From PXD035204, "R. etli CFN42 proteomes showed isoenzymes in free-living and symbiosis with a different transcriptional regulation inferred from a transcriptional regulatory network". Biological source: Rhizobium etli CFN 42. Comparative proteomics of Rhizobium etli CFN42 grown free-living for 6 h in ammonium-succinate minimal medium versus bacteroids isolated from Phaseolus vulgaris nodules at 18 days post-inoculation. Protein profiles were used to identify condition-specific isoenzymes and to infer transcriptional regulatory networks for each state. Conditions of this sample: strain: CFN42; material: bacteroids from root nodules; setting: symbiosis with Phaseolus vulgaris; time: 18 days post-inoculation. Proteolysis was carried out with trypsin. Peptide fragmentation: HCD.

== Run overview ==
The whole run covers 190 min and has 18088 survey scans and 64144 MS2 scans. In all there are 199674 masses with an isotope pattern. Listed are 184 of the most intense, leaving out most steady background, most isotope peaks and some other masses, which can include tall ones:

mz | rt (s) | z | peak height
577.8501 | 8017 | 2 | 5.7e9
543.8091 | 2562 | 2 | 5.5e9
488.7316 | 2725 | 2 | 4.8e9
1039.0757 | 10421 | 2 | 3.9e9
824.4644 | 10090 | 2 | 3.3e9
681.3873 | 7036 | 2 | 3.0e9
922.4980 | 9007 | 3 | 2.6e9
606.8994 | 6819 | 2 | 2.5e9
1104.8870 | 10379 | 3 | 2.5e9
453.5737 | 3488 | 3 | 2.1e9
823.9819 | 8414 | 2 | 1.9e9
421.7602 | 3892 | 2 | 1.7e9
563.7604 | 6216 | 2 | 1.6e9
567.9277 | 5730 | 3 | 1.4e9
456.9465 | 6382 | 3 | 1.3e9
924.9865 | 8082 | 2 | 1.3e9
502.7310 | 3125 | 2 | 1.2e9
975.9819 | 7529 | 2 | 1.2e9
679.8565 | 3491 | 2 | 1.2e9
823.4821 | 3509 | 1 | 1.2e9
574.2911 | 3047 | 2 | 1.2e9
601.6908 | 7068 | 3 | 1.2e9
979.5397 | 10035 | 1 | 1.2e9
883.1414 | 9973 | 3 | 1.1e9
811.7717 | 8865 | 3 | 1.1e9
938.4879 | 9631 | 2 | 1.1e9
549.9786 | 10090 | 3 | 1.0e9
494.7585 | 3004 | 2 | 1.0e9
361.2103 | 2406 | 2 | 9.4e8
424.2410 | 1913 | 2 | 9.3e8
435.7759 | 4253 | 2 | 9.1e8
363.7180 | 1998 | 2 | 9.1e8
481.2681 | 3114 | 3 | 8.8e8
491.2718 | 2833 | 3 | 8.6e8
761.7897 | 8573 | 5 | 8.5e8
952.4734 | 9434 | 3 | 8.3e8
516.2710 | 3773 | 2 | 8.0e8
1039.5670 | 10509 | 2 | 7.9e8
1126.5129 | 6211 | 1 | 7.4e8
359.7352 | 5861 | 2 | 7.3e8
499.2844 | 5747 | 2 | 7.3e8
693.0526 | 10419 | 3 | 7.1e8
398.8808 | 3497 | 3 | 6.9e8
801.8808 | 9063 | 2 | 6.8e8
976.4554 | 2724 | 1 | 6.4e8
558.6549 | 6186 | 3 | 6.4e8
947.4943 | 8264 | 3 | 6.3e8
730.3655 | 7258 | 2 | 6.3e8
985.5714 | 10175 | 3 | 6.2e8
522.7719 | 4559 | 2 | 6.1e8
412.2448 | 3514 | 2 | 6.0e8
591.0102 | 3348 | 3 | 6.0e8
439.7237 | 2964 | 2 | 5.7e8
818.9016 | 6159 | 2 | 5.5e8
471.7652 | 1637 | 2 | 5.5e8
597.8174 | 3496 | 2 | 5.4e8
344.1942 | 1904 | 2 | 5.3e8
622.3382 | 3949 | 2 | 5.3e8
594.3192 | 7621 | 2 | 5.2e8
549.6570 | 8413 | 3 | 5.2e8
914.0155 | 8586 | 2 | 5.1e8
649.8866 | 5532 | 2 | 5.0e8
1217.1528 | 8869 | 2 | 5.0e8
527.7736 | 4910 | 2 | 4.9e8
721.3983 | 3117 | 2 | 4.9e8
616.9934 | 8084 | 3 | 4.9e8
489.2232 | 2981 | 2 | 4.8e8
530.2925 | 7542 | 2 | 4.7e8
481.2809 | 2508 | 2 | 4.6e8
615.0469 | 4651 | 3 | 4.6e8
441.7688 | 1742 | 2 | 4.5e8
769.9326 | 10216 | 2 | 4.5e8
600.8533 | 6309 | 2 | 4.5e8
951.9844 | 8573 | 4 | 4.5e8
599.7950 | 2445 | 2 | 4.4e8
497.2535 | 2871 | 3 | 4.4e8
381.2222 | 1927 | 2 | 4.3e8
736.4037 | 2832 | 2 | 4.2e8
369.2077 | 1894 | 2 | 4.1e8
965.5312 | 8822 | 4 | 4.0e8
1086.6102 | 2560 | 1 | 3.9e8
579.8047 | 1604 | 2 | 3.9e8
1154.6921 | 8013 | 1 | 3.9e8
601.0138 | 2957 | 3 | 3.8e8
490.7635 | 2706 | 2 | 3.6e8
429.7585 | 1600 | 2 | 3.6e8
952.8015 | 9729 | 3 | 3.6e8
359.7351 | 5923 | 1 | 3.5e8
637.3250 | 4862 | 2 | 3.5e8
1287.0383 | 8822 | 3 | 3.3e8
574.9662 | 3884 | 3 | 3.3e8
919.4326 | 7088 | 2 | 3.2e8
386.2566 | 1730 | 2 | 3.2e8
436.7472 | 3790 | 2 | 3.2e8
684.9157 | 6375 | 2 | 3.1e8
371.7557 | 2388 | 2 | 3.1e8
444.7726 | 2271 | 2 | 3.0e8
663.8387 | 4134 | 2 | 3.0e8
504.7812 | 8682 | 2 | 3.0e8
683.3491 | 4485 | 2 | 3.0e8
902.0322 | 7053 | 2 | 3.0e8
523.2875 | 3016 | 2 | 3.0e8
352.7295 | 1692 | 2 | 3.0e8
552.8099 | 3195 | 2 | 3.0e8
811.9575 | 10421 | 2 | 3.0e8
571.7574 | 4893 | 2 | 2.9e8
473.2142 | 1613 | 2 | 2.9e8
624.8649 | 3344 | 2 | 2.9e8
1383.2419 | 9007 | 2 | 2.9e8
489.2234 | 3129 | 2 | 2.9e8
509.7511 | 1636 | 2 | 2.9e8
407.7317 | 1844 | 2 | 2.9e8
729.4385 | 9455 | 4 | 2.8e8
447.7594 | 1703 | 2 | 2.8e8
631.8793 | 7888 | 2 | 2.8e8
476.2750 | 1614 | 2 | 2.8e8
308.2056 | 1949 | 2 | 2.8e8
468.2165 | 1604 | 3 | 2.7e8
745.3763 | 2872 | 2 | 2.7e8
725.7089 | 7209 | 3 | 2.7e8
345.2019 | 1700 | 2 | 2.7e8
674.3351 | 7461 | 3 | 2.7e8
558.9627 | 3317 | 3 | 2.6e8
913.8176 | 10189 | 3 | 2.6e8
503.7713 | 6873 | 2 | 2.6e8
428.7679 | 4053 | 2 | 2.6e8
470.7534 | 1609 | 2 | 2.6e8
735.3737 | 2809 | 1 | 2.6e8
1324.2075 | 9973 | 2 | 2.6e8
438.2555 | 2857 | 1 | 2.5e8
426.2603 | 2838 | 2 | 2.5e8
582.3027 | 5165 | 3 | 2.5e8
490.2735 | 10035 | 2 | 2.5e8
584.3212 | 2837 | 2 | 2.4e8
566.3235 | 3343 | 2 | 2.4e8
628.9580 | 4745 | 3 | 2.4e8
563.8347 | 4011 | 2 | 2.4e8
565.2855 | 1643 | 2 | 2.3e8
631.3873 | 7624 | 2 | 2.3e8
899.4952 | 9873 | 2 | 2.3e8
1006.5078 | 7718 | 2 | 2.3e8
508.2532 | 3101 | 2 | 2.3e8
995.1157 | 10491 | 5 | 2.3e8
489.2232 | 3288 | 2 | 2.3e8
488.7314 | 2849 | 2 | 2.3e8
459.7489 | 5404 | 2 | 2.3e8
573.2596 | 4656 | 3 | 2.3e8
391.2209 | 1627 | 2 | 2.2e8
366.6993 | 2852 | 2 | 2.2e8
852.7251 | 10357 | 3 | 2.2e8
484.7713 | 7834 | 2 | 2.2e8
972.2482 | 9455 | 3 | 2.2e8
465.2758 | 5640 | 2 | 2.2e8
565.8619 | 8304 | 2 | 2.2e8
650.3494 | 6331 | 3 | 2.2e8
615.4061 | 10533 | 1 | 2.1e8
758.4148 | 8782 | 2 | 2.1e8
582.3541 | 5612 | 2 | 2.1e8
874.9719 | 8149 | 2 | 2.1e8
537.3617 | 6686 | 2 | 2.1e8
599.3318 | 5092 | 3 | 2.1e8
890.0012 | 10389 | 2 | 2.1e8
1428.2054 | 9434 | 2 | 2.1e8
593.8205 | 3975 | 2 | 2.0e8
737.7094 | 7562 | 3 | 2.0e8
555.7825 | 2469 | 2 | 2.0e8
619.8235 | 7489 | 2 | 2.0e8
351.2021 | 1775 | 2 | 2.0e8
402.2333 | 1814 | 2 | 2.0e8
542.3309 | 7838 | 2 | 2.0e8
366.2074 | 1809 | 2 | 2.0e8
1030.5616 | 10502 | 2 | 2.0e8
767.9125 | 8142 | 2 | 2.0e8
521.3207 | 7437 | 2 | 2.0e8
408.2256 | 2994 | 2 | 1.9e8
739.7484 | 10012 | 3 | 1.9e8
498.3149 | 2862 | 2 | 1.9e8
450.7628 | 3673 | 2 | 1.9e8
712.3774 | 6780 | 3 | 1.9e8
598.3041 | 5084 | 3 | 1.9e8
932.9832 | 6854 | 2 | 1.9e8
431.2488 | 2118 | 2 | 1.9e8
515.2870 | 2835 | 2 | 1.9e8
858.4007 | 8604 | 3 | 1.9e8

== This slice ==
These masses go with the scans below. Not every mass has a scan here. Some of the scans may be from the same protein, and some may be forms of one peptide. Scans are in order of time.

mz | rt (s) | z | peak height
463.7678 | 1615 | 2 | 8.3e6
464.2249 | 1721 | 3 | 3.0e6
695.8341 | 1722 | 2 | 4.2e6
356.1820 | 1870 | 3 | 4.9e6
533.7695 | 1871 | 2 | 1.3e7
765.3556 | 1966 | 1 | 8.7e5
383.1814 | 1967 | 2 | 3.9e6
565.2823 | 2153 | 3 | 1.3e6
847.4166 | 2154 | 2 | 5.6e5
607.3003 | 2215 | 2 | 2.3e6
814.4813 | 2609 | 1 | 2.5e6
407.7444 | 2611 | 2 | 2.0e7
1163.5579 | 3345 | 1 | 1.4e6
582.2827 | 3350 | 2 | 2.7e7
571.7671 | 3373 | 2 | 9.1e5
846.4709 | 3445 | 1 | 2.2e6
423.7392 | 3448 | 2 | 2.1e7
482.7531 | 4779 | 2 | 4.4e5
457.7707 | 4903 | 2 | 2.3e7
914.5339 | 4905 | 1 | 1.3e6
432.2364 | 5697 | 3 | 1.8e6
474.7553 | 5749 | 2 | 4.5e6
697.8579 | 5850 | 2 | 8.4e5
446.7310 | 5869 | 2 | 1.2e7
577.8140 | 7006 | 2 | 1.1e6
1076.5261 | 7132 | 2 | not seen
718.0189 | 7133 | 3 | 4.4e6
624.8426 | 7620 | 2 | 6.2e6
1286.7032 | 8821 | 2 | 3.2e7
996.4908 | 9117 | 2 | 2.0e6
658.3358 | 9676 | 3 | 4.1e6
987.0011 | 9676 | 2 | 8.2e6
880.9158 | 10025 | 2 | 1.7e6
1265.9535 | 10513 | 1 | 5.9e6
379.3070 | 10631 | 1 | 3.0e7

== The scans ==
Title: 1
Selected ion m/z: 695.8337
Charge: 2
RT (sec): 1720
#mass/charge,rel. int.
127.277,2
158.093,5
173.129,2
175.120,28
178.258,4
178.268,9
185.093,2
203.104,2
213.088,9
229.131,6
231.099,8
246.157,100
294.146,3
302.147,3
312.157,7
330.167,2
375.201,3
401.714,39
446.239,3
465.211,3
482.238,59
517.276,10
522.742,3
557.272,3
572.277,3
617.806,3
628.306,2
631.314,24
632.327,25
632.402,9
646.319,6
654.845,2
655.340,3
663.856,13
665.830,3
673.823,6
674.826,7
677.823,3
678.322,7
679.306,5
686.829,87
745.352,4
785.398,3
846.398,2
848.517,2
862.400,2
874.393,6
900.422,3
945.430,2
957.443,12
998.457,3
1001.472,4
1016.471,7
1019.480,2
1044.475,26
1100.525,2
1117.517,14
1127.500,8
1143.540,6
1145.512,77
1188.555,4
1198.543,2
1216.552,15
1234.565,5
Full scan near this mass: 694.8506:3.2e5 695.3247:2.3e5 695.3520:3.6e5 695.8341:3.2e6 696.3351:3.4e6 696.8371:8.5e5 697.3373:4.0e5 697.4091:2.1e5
Ions assigned:
175.120: y1
246.157: y2
375.201: y3
446.239: y4
517.276: y5
646.319: y6
401.714: y7++
631.314: y12++
231.099: b2
330.167: b3
745.352: b7
874.393: b8
945.430: b9
1016.471: b10
1145.512: b11
1216.552: b12
158.093: y1-NH3
229.131: y2-NH3
628.306: y6-H2O
785.398: y7-NH3
900.422: y8-NH3
957.443: y9-NH3
1044.475: y10-NH3
522.742: y10-NH3++
1143.540: y11-NH3
572.277: y11-NH3++
213.088: b2-H2O
312.157: b3-H2O
998.457: b10-H2O
1127.500: b11-H2O
1198.543: b12-H2O
203.104: a2
846.398: a8
1117.517: a11
1188.555: a12
686.829: precursor-H2O++
Likeliest peptide: ETVSGDREAAEAR
ID confidence: very high
From: Protein HflC (hflC, Q2K6H1)

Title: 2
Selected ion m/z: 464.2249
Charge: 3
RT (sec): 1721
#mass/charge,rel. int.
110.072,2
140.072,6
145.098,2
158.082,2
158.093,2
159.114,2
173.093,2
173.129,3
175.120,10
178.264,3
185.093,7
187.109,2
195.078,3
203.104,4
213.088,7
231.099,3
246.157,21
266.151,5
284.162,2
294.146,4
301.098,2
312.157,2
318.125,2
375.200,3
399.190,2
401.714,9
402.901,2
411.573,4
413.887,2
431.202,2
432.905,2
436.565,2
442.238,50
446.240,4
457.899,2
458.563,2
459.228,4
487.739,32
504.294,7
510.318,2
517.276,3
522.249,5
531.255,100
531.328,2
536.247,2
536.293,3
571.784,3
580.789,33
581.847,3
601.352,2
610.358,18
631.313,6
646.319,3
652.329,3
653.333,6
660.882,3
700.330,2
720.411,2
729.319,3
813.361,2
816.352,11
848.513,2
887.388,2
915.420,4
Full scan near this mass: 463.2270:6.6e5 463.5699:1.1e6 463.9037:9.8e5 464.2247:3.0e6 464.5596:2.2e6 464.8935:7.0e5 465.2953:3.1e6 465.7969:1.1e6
Same neutral mass as scan 1, at another charge and at about the same time. The peaks in common include scan 1's y1, y2, y3, y4, y5, y6, y7++ and y12++.
Ions assigned:
175.120: y1
246.157: y2
375.200: y3
446.240: y4
517.276: y5
646.319: y6
401.714: y7++
459.228: y8++
487.739: y9++
531.255: y10++
580.789: y11++
631.313: y12++
231.099: b2
158.093: y1-NH3
522.249: y10-H2O++
571.784: y11-H2O++
213.088: b2-H2O
312.157: b3-H2O
399.190: b4-H2O
203.104: a2
159.114: internal VS-CO
187.109: internal VS
Likeliest peptide: ETVSGDREAAEAR
ID confidence: very high
From: Protein HflC (hflC, Q2K6H1)

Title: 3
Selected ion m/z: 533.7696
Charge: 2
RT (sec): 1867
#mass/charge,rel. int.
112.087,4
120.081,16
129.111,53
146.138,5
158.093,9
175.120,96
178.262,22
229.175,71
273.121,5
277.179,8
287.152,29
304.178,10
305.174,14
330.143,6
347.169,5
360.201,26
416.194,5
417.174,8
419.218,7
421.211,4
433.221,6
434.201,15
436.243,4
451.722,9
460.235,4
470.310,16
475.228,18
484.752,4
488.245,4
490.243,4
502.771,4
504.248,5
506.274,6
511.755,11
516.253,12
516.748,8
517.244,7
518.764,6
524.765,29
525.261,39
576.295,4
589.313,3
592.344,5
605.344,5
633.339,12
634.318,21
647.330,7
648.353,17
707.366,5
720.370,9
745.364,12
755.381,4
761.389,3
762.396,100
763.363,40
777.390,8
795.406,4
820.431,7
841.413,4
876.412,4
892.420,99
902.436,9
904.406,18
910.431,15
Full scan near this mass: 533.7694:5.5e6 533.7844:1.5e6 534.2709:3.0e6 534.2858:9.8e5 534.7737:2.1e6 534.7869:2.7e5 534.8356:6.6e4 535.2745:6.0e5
Ions assigned:
175.120: y1
347.169: y3
434.201: y4
634.318: y6
763.363: y7
460.235: y8++
304.178: b2
433.221: b3
633.339: b5
720.370: b6
777.390: b7
892.420: b8
158.093: y1-NH3
273.121: y2-NH3
330.143: y3-NH3
417.174: y4-NH3
902.436: y8-NH3
451.722: y8-NH3++
287.152: b2-NH3
416.194: b3-NH3
516.253: b4-H2O
517.244: b4-NH3
605.344: a5
524.765: precursor-H2O++
525.261: precursor-NH3++
112.087: immonium R-NH3
120.081: immonium F
Likeliest peptide: FRETVSGDR
ID confidence: very high
From: Protein HflC (hflC, Q2K6H1)

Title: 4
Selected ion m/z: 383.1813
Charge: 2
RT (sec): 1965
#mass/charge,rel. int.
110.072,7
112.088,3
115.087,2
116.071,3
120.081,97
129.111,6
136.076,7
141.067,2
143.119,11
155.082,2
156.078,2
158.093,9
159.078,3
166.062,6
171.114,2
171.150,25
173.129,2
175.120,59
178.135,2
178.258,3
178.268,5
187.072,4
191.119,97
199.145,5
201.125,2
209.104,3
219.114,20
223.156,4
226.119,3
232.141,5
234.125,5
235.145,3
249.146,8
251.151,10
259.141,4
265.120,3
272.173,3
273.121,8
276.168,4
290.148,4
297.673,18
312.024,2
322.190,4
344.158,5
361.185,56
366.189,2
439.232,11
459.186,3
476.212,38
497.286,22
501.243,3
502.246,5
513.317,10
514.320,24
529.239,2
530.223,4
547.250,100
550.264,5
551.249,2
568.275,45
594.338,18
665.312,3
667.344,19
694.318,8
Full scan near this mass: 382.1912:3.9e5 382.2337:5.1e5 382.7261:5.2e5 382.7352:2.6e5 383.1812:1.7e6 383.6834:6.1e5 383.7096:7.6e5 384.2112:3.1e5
Ions assigned:
175.120: y1
361.185: y3
547.250: y5
694.318: y6
219.114: b2
290.148: b3
476.212: b5
158.093: y1-NH3
273.121: y2-NH3
344.158: y3-NH3
459.186: y4-NH3
529.239: y5-H2O
530.223: y5-NH3
265.120: y5-H2O++
191.119: a2
159.078: internal AD-CO
187.072: internal AD
112.088: immonium R-NH3
120.081: immonium F
Likeliest peptide: AFADADR
ID confidence: very high
From: Protein HflC (hflC, Q2K6H1)

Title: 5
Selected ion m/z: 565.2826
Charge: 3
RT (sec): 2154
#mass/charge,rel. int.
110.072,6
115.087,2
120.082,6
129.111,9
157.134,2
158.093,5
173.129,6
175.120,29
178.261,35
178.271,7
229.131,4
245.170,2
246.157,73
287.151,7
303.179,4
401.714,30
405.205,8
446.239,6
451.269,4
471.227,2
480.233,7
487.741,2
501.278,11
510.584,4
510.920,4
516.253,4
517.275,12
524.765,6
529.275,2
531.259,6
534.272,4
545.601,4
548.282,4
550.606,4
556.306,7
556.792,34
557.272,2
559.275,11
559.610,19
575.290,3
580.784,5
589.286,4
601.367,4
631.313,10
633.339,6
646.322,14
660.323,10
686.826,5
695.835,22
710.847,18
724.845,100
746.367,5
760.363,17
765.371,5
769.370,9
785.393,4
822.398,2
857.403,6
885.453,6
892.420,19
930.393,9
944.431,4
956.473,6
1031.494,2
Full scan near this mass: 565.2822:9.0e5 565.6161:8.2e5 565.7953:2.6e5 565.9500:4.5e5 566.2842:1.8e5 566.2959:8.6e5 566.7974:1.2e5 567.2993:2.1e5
Relative to scan 2, this peptide measures about 303.17 Da heavier. The peaks in common include scan 2's y4, y5, y6, y7++, y9++, y10++, y11++ and y12++. Moved by the same mass: scan 2's b2 to 534.272 (b4 here).
Ions assigned:
175.120: y1
246.157: y2
446.239: y4
517.275: y5
646.322: y6
401.714: y7++
487.741: y9++
531.259: y10++
580.784: y11++
631.313: y12++
695.835: y13++
534.272: b4
633.339: b5
892.420: b8
524.765: b9++
589.286: b10++
660.323: b12++
724.845: b13++
760.363: b14++
158.093: y1-NH3
229.131: y2-NH3
785.393: y7-NH3
686.826: y13-H2O++
765.371: y14-NH3++
287.151: b2-NH3
1031.494: b9-NH3
559.275: precursor-H2O+++
559.610: precursor-NH3+++
120.082: immonium F
Likeliest peptide: FRETVSGDREAAEAR
ID confidence: very high
From: Protein HflC (hflC, Q2K6H1)

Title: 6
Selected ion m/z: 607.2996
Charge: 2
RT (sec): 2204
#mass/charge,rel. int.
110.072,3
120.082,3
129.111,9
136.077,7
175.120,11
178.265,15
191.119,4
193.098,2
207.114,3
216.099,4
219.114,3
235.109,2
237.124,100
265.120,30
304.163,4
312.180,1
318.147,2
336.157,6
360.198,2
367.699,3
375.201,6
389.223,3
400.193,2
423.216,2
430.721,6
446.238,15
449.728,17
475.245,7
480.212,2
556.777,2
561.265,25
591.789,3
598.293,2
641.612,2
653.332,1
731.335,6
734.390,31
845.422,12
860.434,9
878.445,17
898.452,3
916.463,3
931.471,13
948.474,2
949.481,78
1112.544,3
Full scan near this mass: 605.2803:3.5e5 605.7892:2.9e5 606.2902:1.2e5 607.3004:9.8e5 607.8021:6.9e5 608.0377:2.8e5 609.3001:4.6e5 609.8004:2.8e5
Ions assigned:
175.120: y1
304.163: y2
375.201: y3
265.120: b2
237.124: a2
598.293: precursor-NH3++
136.077: immonium Y
Likeliest peptide: TYNRM(+15.99)RAER with an M+1 precursor
ID confidence: very low
From: Protein HflC (hflC, Q2K6H1), if the peptide is right

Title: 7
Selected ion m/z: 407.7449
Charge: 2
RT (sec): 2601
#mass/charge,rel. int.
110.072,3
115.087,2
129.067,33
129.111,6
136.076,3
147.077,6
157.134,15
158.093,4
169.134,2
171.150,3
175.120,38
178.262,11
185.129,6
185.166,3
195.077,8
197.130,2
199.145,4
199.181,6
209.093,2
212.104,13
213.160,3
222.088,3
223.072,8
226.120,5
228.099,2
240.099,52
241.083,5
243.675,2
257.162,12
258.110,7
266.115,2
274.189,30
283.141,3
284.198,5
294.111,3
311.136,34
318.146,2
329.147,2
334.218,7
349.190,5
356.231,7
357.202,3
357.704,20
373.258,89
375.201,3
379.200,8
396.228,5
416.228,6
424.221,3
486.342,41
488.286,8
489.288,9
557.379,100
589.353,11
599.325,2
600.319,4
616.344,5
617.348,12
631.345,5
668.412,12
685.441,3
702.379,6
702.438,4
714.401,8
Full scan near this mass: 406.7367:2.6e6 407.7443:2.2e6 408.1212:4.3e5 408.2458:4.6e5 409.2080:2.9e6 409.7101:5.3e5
Ions assigned:
175.120: y1
274.189: y2
373.258: y3
486.342: y4
243.675: y4++
557.379: y5
685.441: y6
258.110: b2
329.147: b3
158.093: y1-NH3
257.162: y2-NH3
356.231: y3-NH3
668.412: y6-NH3
240.099: b2-H2O
241.083: b2-NH3
311.136: b3-H2O
424.221: b4-H2O
157.134: internal AI-CO
171.150: internal VV-CO
185.129: internal AI
185.166: internal IV-CO
199.145: internal VV
213.160: internal IV
284.198: internal AIV
Likeliest peptide: EQAIVVR
ID confidence: very high
From: Protein HflC (hflC, Q2K6H1)

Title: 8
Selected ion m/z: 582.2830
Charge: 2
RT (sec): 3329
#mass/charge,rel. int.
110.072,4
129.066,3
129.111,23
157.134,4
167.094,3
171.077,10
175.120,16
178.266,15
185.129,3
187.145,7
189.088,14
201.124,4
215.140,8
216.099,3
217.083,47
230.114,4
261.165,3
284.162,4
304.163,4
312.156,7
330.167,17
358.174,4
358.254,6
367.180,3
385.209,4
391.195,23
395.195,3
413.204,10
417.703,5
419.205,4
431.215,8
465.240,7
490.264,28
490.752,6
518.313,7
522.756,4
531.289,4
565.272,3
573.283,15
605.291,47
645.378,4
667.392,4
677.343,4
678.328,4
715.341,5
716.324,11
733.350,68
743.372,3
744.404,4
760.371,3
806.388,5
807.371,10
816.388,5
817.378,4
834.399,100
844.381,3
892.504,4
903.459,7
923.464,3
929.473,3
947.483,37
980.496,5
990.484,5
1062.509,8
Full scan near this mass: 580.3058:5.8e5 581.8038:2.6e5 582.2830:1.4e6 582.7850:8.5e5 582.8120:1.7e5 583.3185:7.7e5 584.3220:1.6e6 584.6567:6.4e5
Ions assigned:
175.120: y1
304.163: y2
391.195: y3
490.264: y4
605.291: y5
733.350: y6
367.180: y6++
834.399: y7
417.703: y7++
947.483: y8
1062.509: y9
217.083: b2
330.167: b3
431.215: b4
715.341: y6-H2O
716.324: y6-NH3
358.174: y6-H2O++
816.388: y7-H2O
817.378: y7-NH3
929.473: y8-H2O
465.240: y8-H2O++
522.756: y9-H2O++
312.156: b3-H2O
413.204: b4-H2O
189.088: a2
573.283: precursor-H2O++
187.145: internal LT-CO
215.140: internal LT
230.114: internal TQ
Likeliest peptide: TDLTQDVSER
ID confidence: very high
From: Protein HflC (hflC, Q2K6H1)

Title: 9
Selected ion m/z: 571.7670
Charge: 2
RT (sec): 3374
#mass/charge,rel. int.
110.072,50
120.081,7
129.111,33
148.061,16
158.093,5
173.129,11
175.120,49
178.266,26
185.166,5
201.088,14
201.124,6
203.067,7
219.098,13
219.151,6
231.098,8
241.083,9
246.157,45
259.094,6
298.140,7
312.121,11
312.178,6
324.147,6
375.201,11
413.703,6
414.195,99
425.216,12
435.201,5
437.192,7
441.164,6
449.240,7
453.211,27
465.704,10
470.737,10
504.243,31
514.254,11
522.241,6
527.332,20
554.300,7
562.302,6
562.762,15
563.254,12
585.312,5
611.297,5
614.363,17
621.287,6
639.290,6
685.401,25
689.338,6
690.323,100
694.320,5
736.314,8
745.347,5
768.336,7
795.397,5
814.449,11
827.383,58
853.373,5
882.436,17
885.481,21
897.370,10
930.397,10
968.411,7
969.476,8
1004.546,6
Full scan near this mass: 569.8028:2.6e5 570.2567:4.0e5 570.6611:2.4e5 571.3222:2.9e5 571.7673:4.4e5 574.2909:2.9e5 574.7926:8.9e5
Ions assigned: nothing assigned
Likeliest peptide: not identified

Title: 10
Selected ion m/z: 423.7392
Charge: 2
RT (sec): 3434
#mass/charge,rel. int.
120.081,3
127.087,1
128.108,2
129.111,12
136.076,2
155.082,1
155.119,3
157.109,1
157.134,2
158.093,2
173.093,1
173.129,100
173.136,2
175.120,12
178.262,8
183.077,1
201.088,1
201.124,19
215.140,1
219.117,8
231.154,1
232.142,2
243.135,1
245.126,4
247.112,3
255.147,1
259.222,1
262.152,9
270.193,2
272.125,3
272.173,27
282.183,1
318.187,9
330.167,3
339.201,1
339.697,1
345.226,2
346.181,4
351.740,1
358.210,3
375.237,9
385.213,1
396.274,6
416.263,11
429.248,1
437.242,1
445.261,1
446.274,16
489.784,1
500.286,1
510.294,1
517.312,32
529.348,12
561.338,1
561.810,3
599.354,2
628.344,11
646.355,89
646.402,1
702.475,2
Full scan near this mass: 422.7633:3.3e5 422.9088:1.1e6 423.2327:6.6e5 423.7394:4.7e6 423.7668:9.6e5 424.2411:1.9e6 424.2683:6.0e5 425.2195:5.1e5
Ions assigned:
175.120: y1
262.152: y2
375.237: y3
446.274: y4
517.312: y5
646.355: y6
201.124: b2
330.167: b3
157.109: y1-H2O
158.093: y1-NH3
245.126: y2-NH3
358.210: y3-NH3
429.248: y4-NH3
500.286: y5-NH3
628.344: y6-H2O
173.129: a2
173.093: internal EA-CO
183.077: internal EA-H2O
201.088: internal EA
215.140: internal IE-CO
243.135: internal IE
272.125: internal EAA
385.213: internal IEAA
Likeliest peptide: SIEAALSR
ID confidence: very high
From: Protein HflC (hflC, Q2K6H1)

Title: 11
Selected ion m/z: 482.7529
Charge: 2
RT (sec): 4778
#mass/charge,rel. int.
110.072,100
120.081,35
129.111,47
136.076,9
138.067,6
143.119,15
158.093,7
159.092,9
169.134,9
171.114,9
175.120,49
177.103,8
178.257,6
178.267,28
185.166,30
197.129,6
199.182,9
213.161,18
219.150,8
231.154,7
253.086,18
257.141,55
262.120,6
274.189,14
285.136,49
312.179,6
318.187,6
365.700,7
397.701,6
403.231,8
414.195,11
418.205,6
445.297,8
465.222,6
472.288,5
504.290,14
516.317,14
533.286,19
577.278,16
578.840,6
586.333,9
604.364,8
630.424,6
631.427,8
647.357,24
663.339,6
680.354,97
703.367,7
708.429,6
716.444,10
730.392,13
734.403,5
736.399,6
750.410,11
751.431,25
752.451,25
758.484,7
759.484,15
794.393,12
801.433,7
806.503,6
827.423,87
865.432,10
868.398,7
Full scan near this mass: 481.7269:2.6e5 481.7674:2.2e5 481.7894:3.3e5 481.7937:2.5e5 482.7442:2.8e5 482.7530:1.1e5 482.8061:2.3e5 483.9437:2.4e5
Ions assigned:
175.120: y1
274.189: y2
403.231: y3
516.317: y4
647.357: y5
794.393: y6
397.701: y6++
865.432: y7
171.114: b2
158.093: y1-NH3
730.392: y6-CH4SO
365.700: y6-CH4SO++
801.433: y7-CH4SO
143.119: a2
Likeliest peptide: VAM(+15.99)MLEVR
ID confidence: high
From: Protein HflC (hflC, Q2K6H1)

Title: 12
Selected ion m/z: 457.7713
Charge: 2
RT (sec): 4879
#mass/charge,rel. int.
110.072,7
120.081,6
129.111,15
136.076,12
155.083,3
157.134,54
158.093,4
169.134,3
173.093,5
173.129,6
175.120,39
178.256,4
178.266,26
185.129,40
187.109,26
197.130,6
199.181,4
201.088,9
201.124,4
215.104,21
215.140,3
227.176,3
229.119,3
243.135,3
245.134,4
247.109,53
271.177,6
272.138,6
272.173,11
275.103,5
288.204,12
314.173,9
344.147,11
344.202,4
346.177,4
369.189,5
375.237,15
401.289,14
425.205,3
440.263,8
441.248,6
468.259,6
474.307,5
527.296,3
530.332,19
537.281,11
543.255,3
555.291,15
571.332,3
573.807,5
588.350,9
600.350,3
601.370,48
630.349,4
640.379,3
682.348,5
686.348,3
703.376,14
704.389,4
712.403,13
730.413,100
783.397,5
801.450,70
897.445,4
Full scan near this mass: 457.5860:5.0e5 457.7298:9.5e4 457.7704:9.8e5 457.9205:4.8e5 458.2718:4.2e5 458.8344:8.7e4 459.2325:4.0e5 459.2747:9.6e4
Ions assigned:
175.120: y1
288.204: y2
401.289: y3
530.332: y4
601.370: y5
730.413: y6
801.450: y7
185.129: b2
314.173: b3
158.093: y1-NH3
271.177: y2-NH3
712.403: y6-H2O
157.134: a2
173.093: internal AE-CO
199.181: internal LL-CO
201.088: internal AE
215.140: internal EL-CO
227.176: internal LL
243.135: internal EL
Likeliest peptide: LAEAELLR
ID confidence: very high
From: Protein HflC (hflC, Q2K6H1)

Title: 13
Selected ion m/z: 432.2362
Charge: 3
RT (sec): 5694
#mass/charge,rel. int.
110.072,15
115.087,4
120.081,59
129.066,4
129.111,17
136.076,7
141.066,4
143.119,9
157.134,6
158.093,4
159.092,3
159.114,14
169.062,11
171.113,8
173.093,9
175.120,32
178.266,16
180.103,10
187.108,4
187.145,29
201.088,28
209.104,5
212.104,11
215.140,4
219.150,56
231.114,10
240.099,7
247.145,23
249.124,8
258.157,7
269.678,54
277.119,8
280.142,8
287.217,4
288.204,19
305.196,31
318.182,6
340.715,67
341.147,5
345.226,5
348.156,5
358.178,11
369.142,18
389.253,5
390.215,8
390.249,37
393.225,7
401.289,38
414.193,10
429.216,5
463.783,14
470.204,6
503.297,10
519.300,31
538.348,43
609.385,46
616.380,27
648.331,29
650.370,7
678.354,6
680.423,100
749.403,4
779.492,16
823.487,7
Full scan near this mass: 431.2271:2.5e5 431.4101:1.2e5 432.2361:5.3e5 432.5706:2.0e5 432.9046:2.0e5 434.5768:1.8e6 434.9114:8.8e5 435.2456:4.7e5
Ions assigned: nothing assigned
Likeliest peptide: unidentified

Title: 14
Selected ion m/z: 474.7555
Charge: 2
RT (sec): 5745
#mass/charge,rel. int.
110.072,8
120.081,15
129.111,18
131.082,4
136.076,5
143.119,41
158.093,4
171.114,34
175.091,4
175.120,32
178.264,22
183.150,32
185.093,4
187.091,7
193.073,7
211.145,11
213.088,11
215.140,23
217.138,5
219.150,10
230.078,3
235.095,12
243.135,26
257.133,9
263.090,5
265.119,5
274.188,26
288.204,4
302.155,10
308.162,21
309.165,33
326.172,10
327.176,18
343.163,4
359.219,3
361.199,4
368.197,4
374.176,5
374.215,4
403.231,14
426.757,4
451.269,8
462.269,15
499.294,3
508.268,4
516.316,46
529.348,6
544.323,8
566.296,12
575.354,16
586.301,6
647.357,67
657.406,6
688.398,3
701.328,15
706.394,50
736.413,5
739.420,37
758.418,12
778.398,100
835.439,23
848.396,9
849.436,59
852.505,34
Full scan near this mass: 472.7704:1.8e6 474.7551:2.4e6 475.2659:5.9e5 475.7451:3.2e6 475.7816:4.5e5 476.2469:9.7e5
Relative to scan 11, this peptide measures about 15.99 Da lighter. The peaks in common include scan 11's b2, y1, y2, y3, y4 and y5. Shifted by that mass: scan 11's y6 to 778.398, y7 to 849.436.
Ions assigned:
175.120: y1
274.188: y2
403.231: y3
516.316: y4
647.357: y5
778.398: y6
849.436: y7
171.114: b2
302.155: b3
158.093: y1-NH3
499.294: y4-NH3
143.119: a2
215.140: internal LE-CO
235.095: internal MM-CO
243.135: internal LE
263.090: internal MM
374.176: internal MLE
Likeliest peptide: VAMMLEVR
ID confidence: very high
From: Protein HflC (hflC, Q2K6H1)

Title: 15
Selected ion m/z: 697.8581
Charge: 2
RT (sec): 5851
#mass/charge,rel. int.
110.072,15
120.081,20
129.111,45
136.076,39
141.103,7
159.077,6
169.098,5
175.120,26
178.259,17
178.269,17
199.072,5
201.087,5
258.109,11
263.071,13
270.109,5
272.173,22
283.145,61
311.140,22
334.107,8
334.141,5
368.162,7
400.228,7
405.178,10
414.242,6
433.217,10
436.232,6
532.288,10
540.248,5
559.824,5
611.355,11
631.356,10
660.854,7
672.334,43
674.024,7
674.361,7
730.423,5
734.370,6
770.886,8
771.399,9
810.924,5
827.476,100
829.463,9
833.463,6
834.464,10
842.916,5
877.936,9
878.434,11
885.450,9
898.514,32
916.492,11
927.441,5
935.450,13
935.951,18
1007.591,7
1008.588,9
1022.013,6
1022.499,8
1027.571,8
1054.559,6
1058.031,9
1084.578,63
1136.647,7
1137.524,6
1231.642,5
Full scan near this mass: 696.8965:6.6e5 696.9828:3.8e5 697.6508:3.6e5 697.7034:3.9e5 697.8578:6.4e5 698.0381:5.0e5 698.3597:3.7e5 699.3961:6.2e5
Ions assigned:
175.120: y1
433.217: y4
532.288: y5
631.356: y6
730.423: y7
827.476: y8
414.242: y8++
898.514: y9
1084.578: y11
1231.642: y12
311.140: b2
368.162: b3
283.145: a2
141.103: internal AP-CO
169.098: internal AP
201.087: internal EA
258.109: internal GEA
334.141: internal FGE
405.178: internal FGEA
120.081: immonium F
136.076: immonium Y
Likeliest peptide: YFGEAPVVVSGNR
ID confidence: very high
From: Hypothetical conserved protein (RHE_PF00198, Q2JZ97)

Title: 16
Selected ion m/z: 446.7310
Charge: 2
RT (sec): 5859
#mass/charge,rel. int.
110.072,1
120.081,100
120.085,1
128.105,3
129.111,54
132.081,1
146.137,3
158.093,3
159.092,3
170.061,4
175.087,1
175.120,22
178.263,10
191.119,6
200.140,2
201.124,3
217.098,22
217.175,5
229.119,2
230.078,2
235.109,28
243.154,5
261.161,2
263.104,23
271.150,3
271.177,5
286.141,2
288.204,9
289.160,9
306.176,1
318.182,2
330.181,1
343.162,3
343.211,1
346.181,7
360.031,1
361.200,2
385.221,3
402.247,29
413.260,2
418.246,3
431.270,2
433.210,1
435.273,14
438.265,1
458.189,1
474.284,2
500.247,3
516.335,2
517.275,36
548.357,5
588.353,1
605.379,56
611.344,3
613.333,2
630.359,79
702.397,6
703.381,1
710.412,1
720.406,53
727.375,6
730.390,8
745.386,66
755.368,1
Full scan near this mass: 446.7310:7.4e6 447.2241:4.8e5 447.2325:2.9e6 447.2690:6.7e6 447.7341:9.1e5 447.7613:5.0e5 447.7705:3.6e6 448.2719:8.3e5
Ions assigned:
175.120: y1
288.204: y2
402.247: y3
517.275: y4
630.359: y5
745.386: y6
263.104: b2
158.093: y1-NH3
271.177: y2-NH3
385.221: y3-NH3
500.247: y4-NH3
613.333: y5-NH3
727.375: y6-H2O
235.109: a2
201.124: internal DL-CO
229.119: internal DL
230.078: internal DN
343.162: internal LDN
458.189: internal DLDN
120.081: immonium F
Likeliest peptide: FDLDNIR
ID confidence: very high
From: Protein HflC (hflC, Q2K6H1)

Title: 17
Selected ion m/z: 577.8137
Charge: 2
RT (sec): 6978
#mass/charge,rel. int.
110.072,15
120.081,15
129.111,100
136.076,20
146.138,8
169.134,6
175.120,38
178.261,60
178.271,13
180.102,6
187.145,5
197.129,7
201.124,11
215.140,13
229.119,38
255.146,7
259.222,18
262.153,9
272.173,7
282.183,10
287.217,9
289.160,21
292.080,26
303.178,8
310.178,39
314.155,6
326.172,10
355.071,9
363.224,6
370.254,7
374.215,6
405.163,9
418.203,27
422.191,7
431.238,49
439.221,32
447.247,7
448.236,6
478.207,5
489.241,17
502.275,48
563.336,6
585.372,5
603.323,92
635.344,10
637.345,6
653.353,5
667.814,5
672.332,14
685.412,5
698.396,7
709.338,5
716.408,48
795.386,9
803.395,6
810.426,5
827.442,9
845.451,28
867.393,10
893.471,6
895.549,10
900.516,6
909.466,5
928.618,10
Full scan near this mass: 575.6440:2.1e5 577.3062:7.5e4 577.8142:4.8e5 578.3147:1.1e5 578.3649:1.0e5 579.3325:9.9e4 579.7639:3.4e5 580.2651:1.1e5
Ions assigned:
175.120: y1
303.178: y2
374.215: y3
431.238: y4
502.275: y5
603.323: y6
716.408: y7
845.451: y8
310.178: b3
439.221: b4
653.353: b6
698.396: y7-H2O
827.442: y8-H2O
422.191: b4-NH3
635.344: b6-H2O
282.183: a3
187.145: internal LT-CO
197.129: internal LT-H2O
201.124: internal VE-CO
215.140: internal LT
229.119: internal VE
Likeliest peptide: (-17.03)-QVVELTAGAQR
ID confidence: very high
From: Protein HflC (hflC, Q2K6H1)

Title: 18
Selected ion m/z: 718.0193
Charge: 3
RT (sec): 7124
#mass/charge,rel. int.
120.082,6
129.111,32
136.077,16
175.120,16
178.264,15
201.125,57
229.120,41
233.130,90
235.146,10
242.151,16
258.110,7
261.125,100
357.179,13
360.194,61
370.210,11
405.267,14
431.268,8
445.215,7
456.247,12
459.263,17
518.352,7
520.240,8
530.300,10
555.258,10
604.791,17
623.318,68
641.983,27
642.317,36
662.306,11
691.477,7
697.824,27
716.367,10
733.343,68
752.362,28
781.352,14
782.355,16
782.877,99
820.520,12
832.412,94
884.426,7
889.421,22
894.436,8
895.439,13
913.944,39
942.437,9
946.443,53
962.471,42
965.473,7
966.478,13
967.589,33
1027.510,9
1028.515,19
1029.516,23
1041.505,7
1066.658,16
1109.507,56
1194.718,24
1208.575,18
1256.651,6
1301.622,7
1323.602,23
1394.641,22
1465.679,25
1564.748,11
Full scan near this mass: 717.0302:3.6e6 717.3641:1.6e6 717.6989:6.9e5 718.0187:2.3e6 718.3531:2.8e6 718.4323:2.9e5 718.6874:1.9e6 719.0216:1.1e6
Ions assigned:
175.120: y1
623.318: y5
752.362: y6
889.421: y7
445.215: y7++
946.443: y8
1109.507: y9
555.258: y9++
1208.575: y10
604.791: y10++
1323.602: y11
662.306: y11++
1394.641: y12
697.824: y12++
1465.679: y13
733.343: y13++
1564.748: y14
782.877: y14++
832.412: y15++
913.944: y16++
962.471: y17++
641.983: y17+++
229.120: b2
201.125: a2
233.130: internal PY-CO
242.151: internal VAA
258.110: internal AAD
261.125: internal PY
357.179: internal VAAD
360.194: internal PYV
459.263: internal PYVV
530.300: internal PYVVA
136.077: immonium Y
642.317: y17+++ isotope
Likeliest peptide: VEPYVVAADVYGHEPYTSR
ID confidence: very high
From: Beta-1,2-glucan production associated transmembrane protein (ndvB, Q2K345)

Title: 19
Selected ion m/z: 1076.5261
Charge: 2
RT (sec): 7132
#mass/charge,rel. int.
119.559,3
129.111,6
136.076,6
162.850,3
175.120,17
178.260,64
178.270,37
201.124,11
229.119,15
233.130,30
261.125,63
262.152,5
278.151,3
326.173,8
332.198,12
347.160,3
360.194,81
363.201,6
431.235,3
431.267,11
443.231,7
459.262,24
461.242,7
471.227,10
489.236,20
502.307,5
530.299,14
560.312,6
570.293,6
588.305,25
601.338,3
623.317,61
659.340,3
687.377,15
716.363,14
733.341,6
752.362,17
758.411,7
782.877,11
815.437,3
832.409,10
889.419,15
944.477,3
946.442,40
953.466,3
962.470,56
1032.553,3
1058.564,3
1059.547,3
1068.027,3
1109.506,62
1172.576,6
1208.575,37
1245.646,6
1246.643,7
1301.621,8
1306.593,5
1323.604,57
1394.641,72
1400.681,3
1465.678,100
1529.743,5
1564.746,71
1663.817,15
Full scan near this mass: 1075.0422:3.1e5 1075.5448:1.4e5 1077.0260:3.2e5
The same neutral mass as scan 18, in a different charge state and at about the same time. Recurring here: scan 18's y11, y12, y13, y13++, y14, y14++, y15++ and y17++.
Ions assigned:
175.120: y1
262.152: y2
363.201: y3
623.317: y5
752.362: y6
889.419: y7
946.442: y8
1109.506: y9
1208.575: y10
1323.604: y11
1394.641: y12
1465.678: y13
733.341: y13++
1564.746: y14
782.877: y14++
1663.817: y15
832.409: y15++
962.470: y17++
229.119: b2
326.173: b3
489.236: b4
588.305: b5
687.377: b6
758.411: b7
944.477: b9
1400.681: b13
1529.743: b14
953.466: y17-H2O++
471.227: b4-H2O
570.293: b5-H2O
201.124: a2
461.242: a4
560.312: a5
233.130: internal PY-CO
261.125: internal PY
360.194: internal PYV
459.262: internal PYVV
530.299: internal PYVVA
601.338: internal PYVVAA
136.076: immonium Y
Likeliest peptide: VEPYVVAADVYGHEPYTSR
ID confidence: very high
From: Beta-1,2-glucan production associated transmembrane protein (ndvB, Q2K345)

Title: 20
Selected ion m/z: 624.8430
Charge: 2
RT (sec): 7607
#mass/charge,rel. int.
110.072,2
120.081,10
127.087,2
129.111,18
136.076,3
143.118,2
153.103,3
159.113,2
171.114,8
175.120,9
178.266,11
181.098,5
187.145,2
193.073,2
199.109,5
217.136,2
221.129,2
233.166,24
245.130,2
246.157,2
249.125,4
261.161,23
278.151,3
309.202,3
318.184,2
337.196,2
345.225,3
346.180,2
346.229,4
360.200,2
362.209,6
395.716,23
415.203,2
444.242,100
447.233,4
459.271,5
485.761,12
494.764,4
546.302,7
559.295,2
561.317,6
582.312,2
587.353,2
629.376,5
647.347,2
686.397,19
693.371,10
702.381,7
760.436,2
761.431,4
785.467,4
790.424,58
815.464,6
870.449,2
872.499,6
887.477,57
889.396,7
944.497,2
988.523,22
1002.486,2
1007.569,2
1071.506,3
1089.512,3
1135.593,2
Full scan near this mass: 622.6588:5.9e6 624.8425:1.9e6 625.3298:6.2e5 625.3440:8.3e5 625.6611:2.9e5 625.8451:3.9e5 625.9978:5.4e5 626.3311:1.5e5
Ions assigned:
175.120: y1
246.157: y2
447.233: y4
546.302: y5
693.371: y6
790.424: y7
395.716: y7++
887.477: y8
444.242: y8++
988.523: y9
494.764: y9++
1135.593: y10
261.161: b2
362.209: b3
870.449: y8-NH3
485.761: y9-H2O++
559.295: y10-H2O++
233.166: a2
171.114: internal TP-CO
181.098: internal TP-H2O
199.109: internal TP
217.136: internal PF-CO
221.129: internal FT-CO
245.130: internal PF
249.125: internal FT
346.180: internal FTP
120.081: immonium F
Likeliest peptide: LFTPPFVNSAR
ID confidence: very high
From: Beta-1,2-glucan production associated transmembrane protein (ndvB, Q2K345)

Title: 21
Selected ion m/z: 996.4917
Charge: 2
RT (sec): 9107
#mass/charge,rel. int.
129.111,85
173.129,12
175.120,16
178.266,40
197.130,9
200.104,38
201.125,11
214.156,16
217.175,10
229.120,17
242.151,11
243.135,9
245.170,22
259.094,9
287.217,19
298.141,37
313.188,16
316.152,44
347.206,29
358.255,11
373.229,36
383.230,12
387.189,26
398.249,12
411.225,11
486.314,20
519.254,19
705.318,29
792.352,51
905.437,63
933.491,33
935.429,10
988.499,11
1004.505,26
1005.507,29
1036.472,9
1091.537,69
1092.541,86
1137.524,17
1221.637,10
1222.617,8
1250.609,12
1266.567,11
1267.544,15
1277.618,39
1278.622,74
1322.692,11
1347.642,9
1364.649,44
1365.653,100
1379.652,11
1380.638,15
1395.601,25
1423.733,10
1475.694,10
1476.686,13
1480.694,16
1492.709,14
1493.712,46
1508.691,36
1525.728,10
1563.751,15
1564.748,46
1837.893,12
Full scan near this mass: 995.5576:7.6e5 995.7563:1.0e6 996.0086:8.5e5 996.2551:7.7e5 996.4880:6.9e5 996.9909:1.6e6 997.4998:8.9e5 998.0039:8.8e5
Ions assigned:
175.120: y1
347.206: y3
519.254: y5
705.318: y7
792.352: y8
905.437: y9
1004.505: y10
1091.537: y11
1277.618: y12
1364.649: y13
1492.709: y14
1563.751: y15
229.120: b2
316.152: b3
1475.694: y14-NH3
298.141: b3-H2O
411.225: b4-H2O
201.125: a2
313.188: internal IAQ
387.189: internal DSIA
1005.507: y10 isotope
1092.541: y11 isotope
1476.686: y14-NH3 isotope
Likeliest peptide: IDSIAQSWSVLSGEGDATR
ID confidence: very high
From: Beta-1,2-glucan production associated transmembrane protein (ndvB, Q2K345)

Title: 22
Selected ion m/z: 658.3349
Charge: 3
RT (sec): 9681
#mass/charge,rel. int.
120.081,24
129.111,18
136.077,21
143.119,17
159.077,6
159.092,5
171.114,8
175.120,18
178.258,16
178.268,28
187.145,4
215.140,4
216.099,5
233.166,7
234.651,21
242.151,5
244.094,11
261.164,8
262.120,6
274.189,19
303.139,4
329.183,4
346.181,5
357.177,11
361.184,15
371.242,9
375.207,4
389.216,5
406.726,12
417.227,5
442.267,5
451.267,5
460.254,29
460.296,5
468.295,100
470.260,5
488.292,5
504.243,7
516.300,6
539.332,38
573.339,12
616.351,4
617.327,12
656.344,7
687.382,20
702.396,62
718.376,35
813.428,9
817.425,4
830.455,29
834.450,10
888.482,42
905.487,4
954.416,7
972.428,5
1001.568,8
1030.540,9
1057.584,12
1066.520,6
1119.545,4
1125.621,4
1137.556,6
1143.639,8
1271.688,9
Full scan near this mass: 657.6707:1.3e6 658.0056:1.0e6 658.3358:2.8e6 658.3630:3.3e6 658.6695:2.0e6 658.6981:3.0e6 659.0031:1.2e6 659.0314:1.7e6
Ions assigned:
175.120: y1
274.189: y2
389.216: y3
504.243: y4
617.327: y5
718.376: y6
888.482: y8
1001.568: y9
244.094: b2
357.177: b3
972.428: b9
954.416: b9-H2O
216.099: a2
329.183: a3
Likeliest peptide: NELQADAETLGITLDDVR
ID confidence: very high
From: Protein HflC (hflC, Q2K6H1)

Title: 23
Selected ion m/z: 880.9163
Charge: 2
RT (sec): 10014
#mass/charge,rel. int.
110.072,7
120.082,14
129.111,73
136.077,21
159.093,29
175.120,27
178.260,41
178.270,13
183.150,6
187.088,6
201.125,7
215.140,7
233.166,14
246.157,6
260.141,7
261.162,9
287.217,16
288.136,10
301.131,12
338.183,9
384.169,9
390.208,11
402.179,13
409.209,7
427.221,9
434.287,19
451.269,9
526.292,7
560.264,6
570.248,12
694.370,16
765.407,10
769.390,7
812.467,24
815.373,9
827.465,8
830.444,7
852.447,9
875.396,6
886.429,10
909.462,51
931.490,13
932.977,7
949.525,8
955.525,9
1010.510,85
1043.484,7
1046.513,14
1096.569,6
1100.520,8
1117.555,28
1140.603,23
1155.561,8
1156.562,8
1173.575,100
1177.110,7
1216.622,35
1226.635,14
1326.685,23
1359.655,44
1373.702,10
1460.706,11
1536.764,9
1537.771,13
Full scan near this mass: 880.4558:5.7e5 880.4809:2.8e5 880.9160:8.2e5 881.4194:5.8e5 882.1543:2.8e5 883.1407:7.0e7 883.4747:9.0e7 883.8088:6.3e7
Ions assigned:
175.120: y1
338.183: y2
451.269: y3
694.370: y5
765.407: y6
852.447: y7
909.462: y8
1010.510: y9
1173.575: y10
1359.655: y11
1460.706: y12
301.131: b3
402.179: b4
1155.561: y10-H2O
384.169: b4-H2O
570.248: b5-H2O
260.141: internal WT-CO
288.136: internal WT
136.077: immonium Y
159.093: immonium W
1156.562: y10-H2O isotope
Likeliest peptide: GGWTWYTGSAGWLYR
ID confidence: very high
From: Beta-1,2-glucan production associated transmembrane protein (ndvB, Q2K345)

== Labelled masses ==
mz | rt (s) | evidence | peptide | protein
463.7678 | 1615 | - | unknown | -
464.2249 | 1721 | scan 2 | ETVSGDREAAEAR | hflC
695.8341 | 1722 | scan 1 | ETVSGDREAAEAR | hflC
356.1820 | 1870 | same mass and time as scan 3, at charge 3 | FRETVSGDR | hflC
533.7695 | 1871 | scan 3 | FRETVSGDR | hflC
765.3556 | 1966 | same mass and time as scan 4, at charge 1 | AFADADR | hflC
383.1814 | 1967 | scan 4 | AFADADR | hflC
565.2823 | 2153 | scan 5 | FRETVSGDREAAEAR | hflC
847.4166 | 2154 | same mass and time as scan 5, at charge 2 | FRETVSGDREAAEAR | hflC
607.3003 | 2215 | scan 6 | TYNRM(+15.99)RAER with an M+1 precursor (only a guess) | hflC, if the peptide is right
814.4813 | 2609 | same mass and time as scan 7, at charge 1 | EQAIVVR | hflC
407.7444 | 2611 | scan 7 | EQAIVVR | hflC
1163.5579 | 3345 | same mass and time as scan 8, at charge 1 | TDLTQDVSER | hflC
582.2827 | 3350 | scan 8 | TDLTQDVSER | hflC
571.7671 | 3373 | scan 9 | unknown | -
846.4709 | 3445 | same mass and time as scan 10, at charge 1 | SIEAALSR | hflC
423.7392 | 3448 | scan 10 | SIEAALSR | hflC
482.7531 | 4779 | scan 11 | VAM(+15.99)MLEVR | hflC
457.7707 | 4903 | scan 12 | LAEAELLR | hflC
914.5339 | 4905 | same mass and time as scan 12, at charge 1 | LAEAELLR | hflC
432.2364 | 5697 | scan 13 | unknown | -
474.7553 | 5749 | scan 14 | VAMMLEVR | hflC
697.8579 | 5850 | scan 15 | YFGEAPVVVSGNR | Hypothetical conserved protein (Q2JZ97)
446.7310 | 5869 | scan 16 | FDLDNIR | hflC
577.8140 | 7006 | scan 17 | (-17.03)-QVVELTAGAQR | hflC
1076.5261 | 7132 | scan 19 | VEPYVVAADVYGHEPYTSR | ndvB
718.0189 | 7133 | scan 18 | VEPYVVAADVYGHEPYTSR | ndvB
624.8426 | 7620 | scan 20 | LFTPPFVNSAR | ndvB
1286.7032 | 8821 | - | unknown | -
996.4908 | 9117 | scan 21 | IDSIAQSWSVLSGEGDATR | ndvB
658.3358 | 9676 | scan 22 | NELQADAETLGITLDDVR | hflC
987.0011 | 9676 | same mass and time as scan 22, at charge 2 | NELQADAETLGITLDDVR | hflC
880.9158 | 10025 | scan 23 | GGWTWYTGSAGWLYR | ndvB
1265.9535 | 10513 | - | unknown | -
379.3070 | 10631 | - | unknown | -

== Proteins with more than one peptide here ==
- Scans 1, 2, 3, 4, 5, 7, 8, 10, 11, 12, 14, 16, 17 and 22: 12 peptides of Protein HflC (hflC, Q2K6H1). These scans cover residues 30-36, 56-62, 73-79, 104-118, 135-142, 145-170, 174-183, 193-200 and 217-227 of its 319 residues. Scan 6 may belong here too.
- Scans 18, 19, 20, 21 and 23: 4 peptides of Beta-1,2-glucan production associated transmembrane protein (ndvB, Q2K345). These scans cover residues 2607-2625, 2647-2657 and 2720-2753 of its 2825 residues.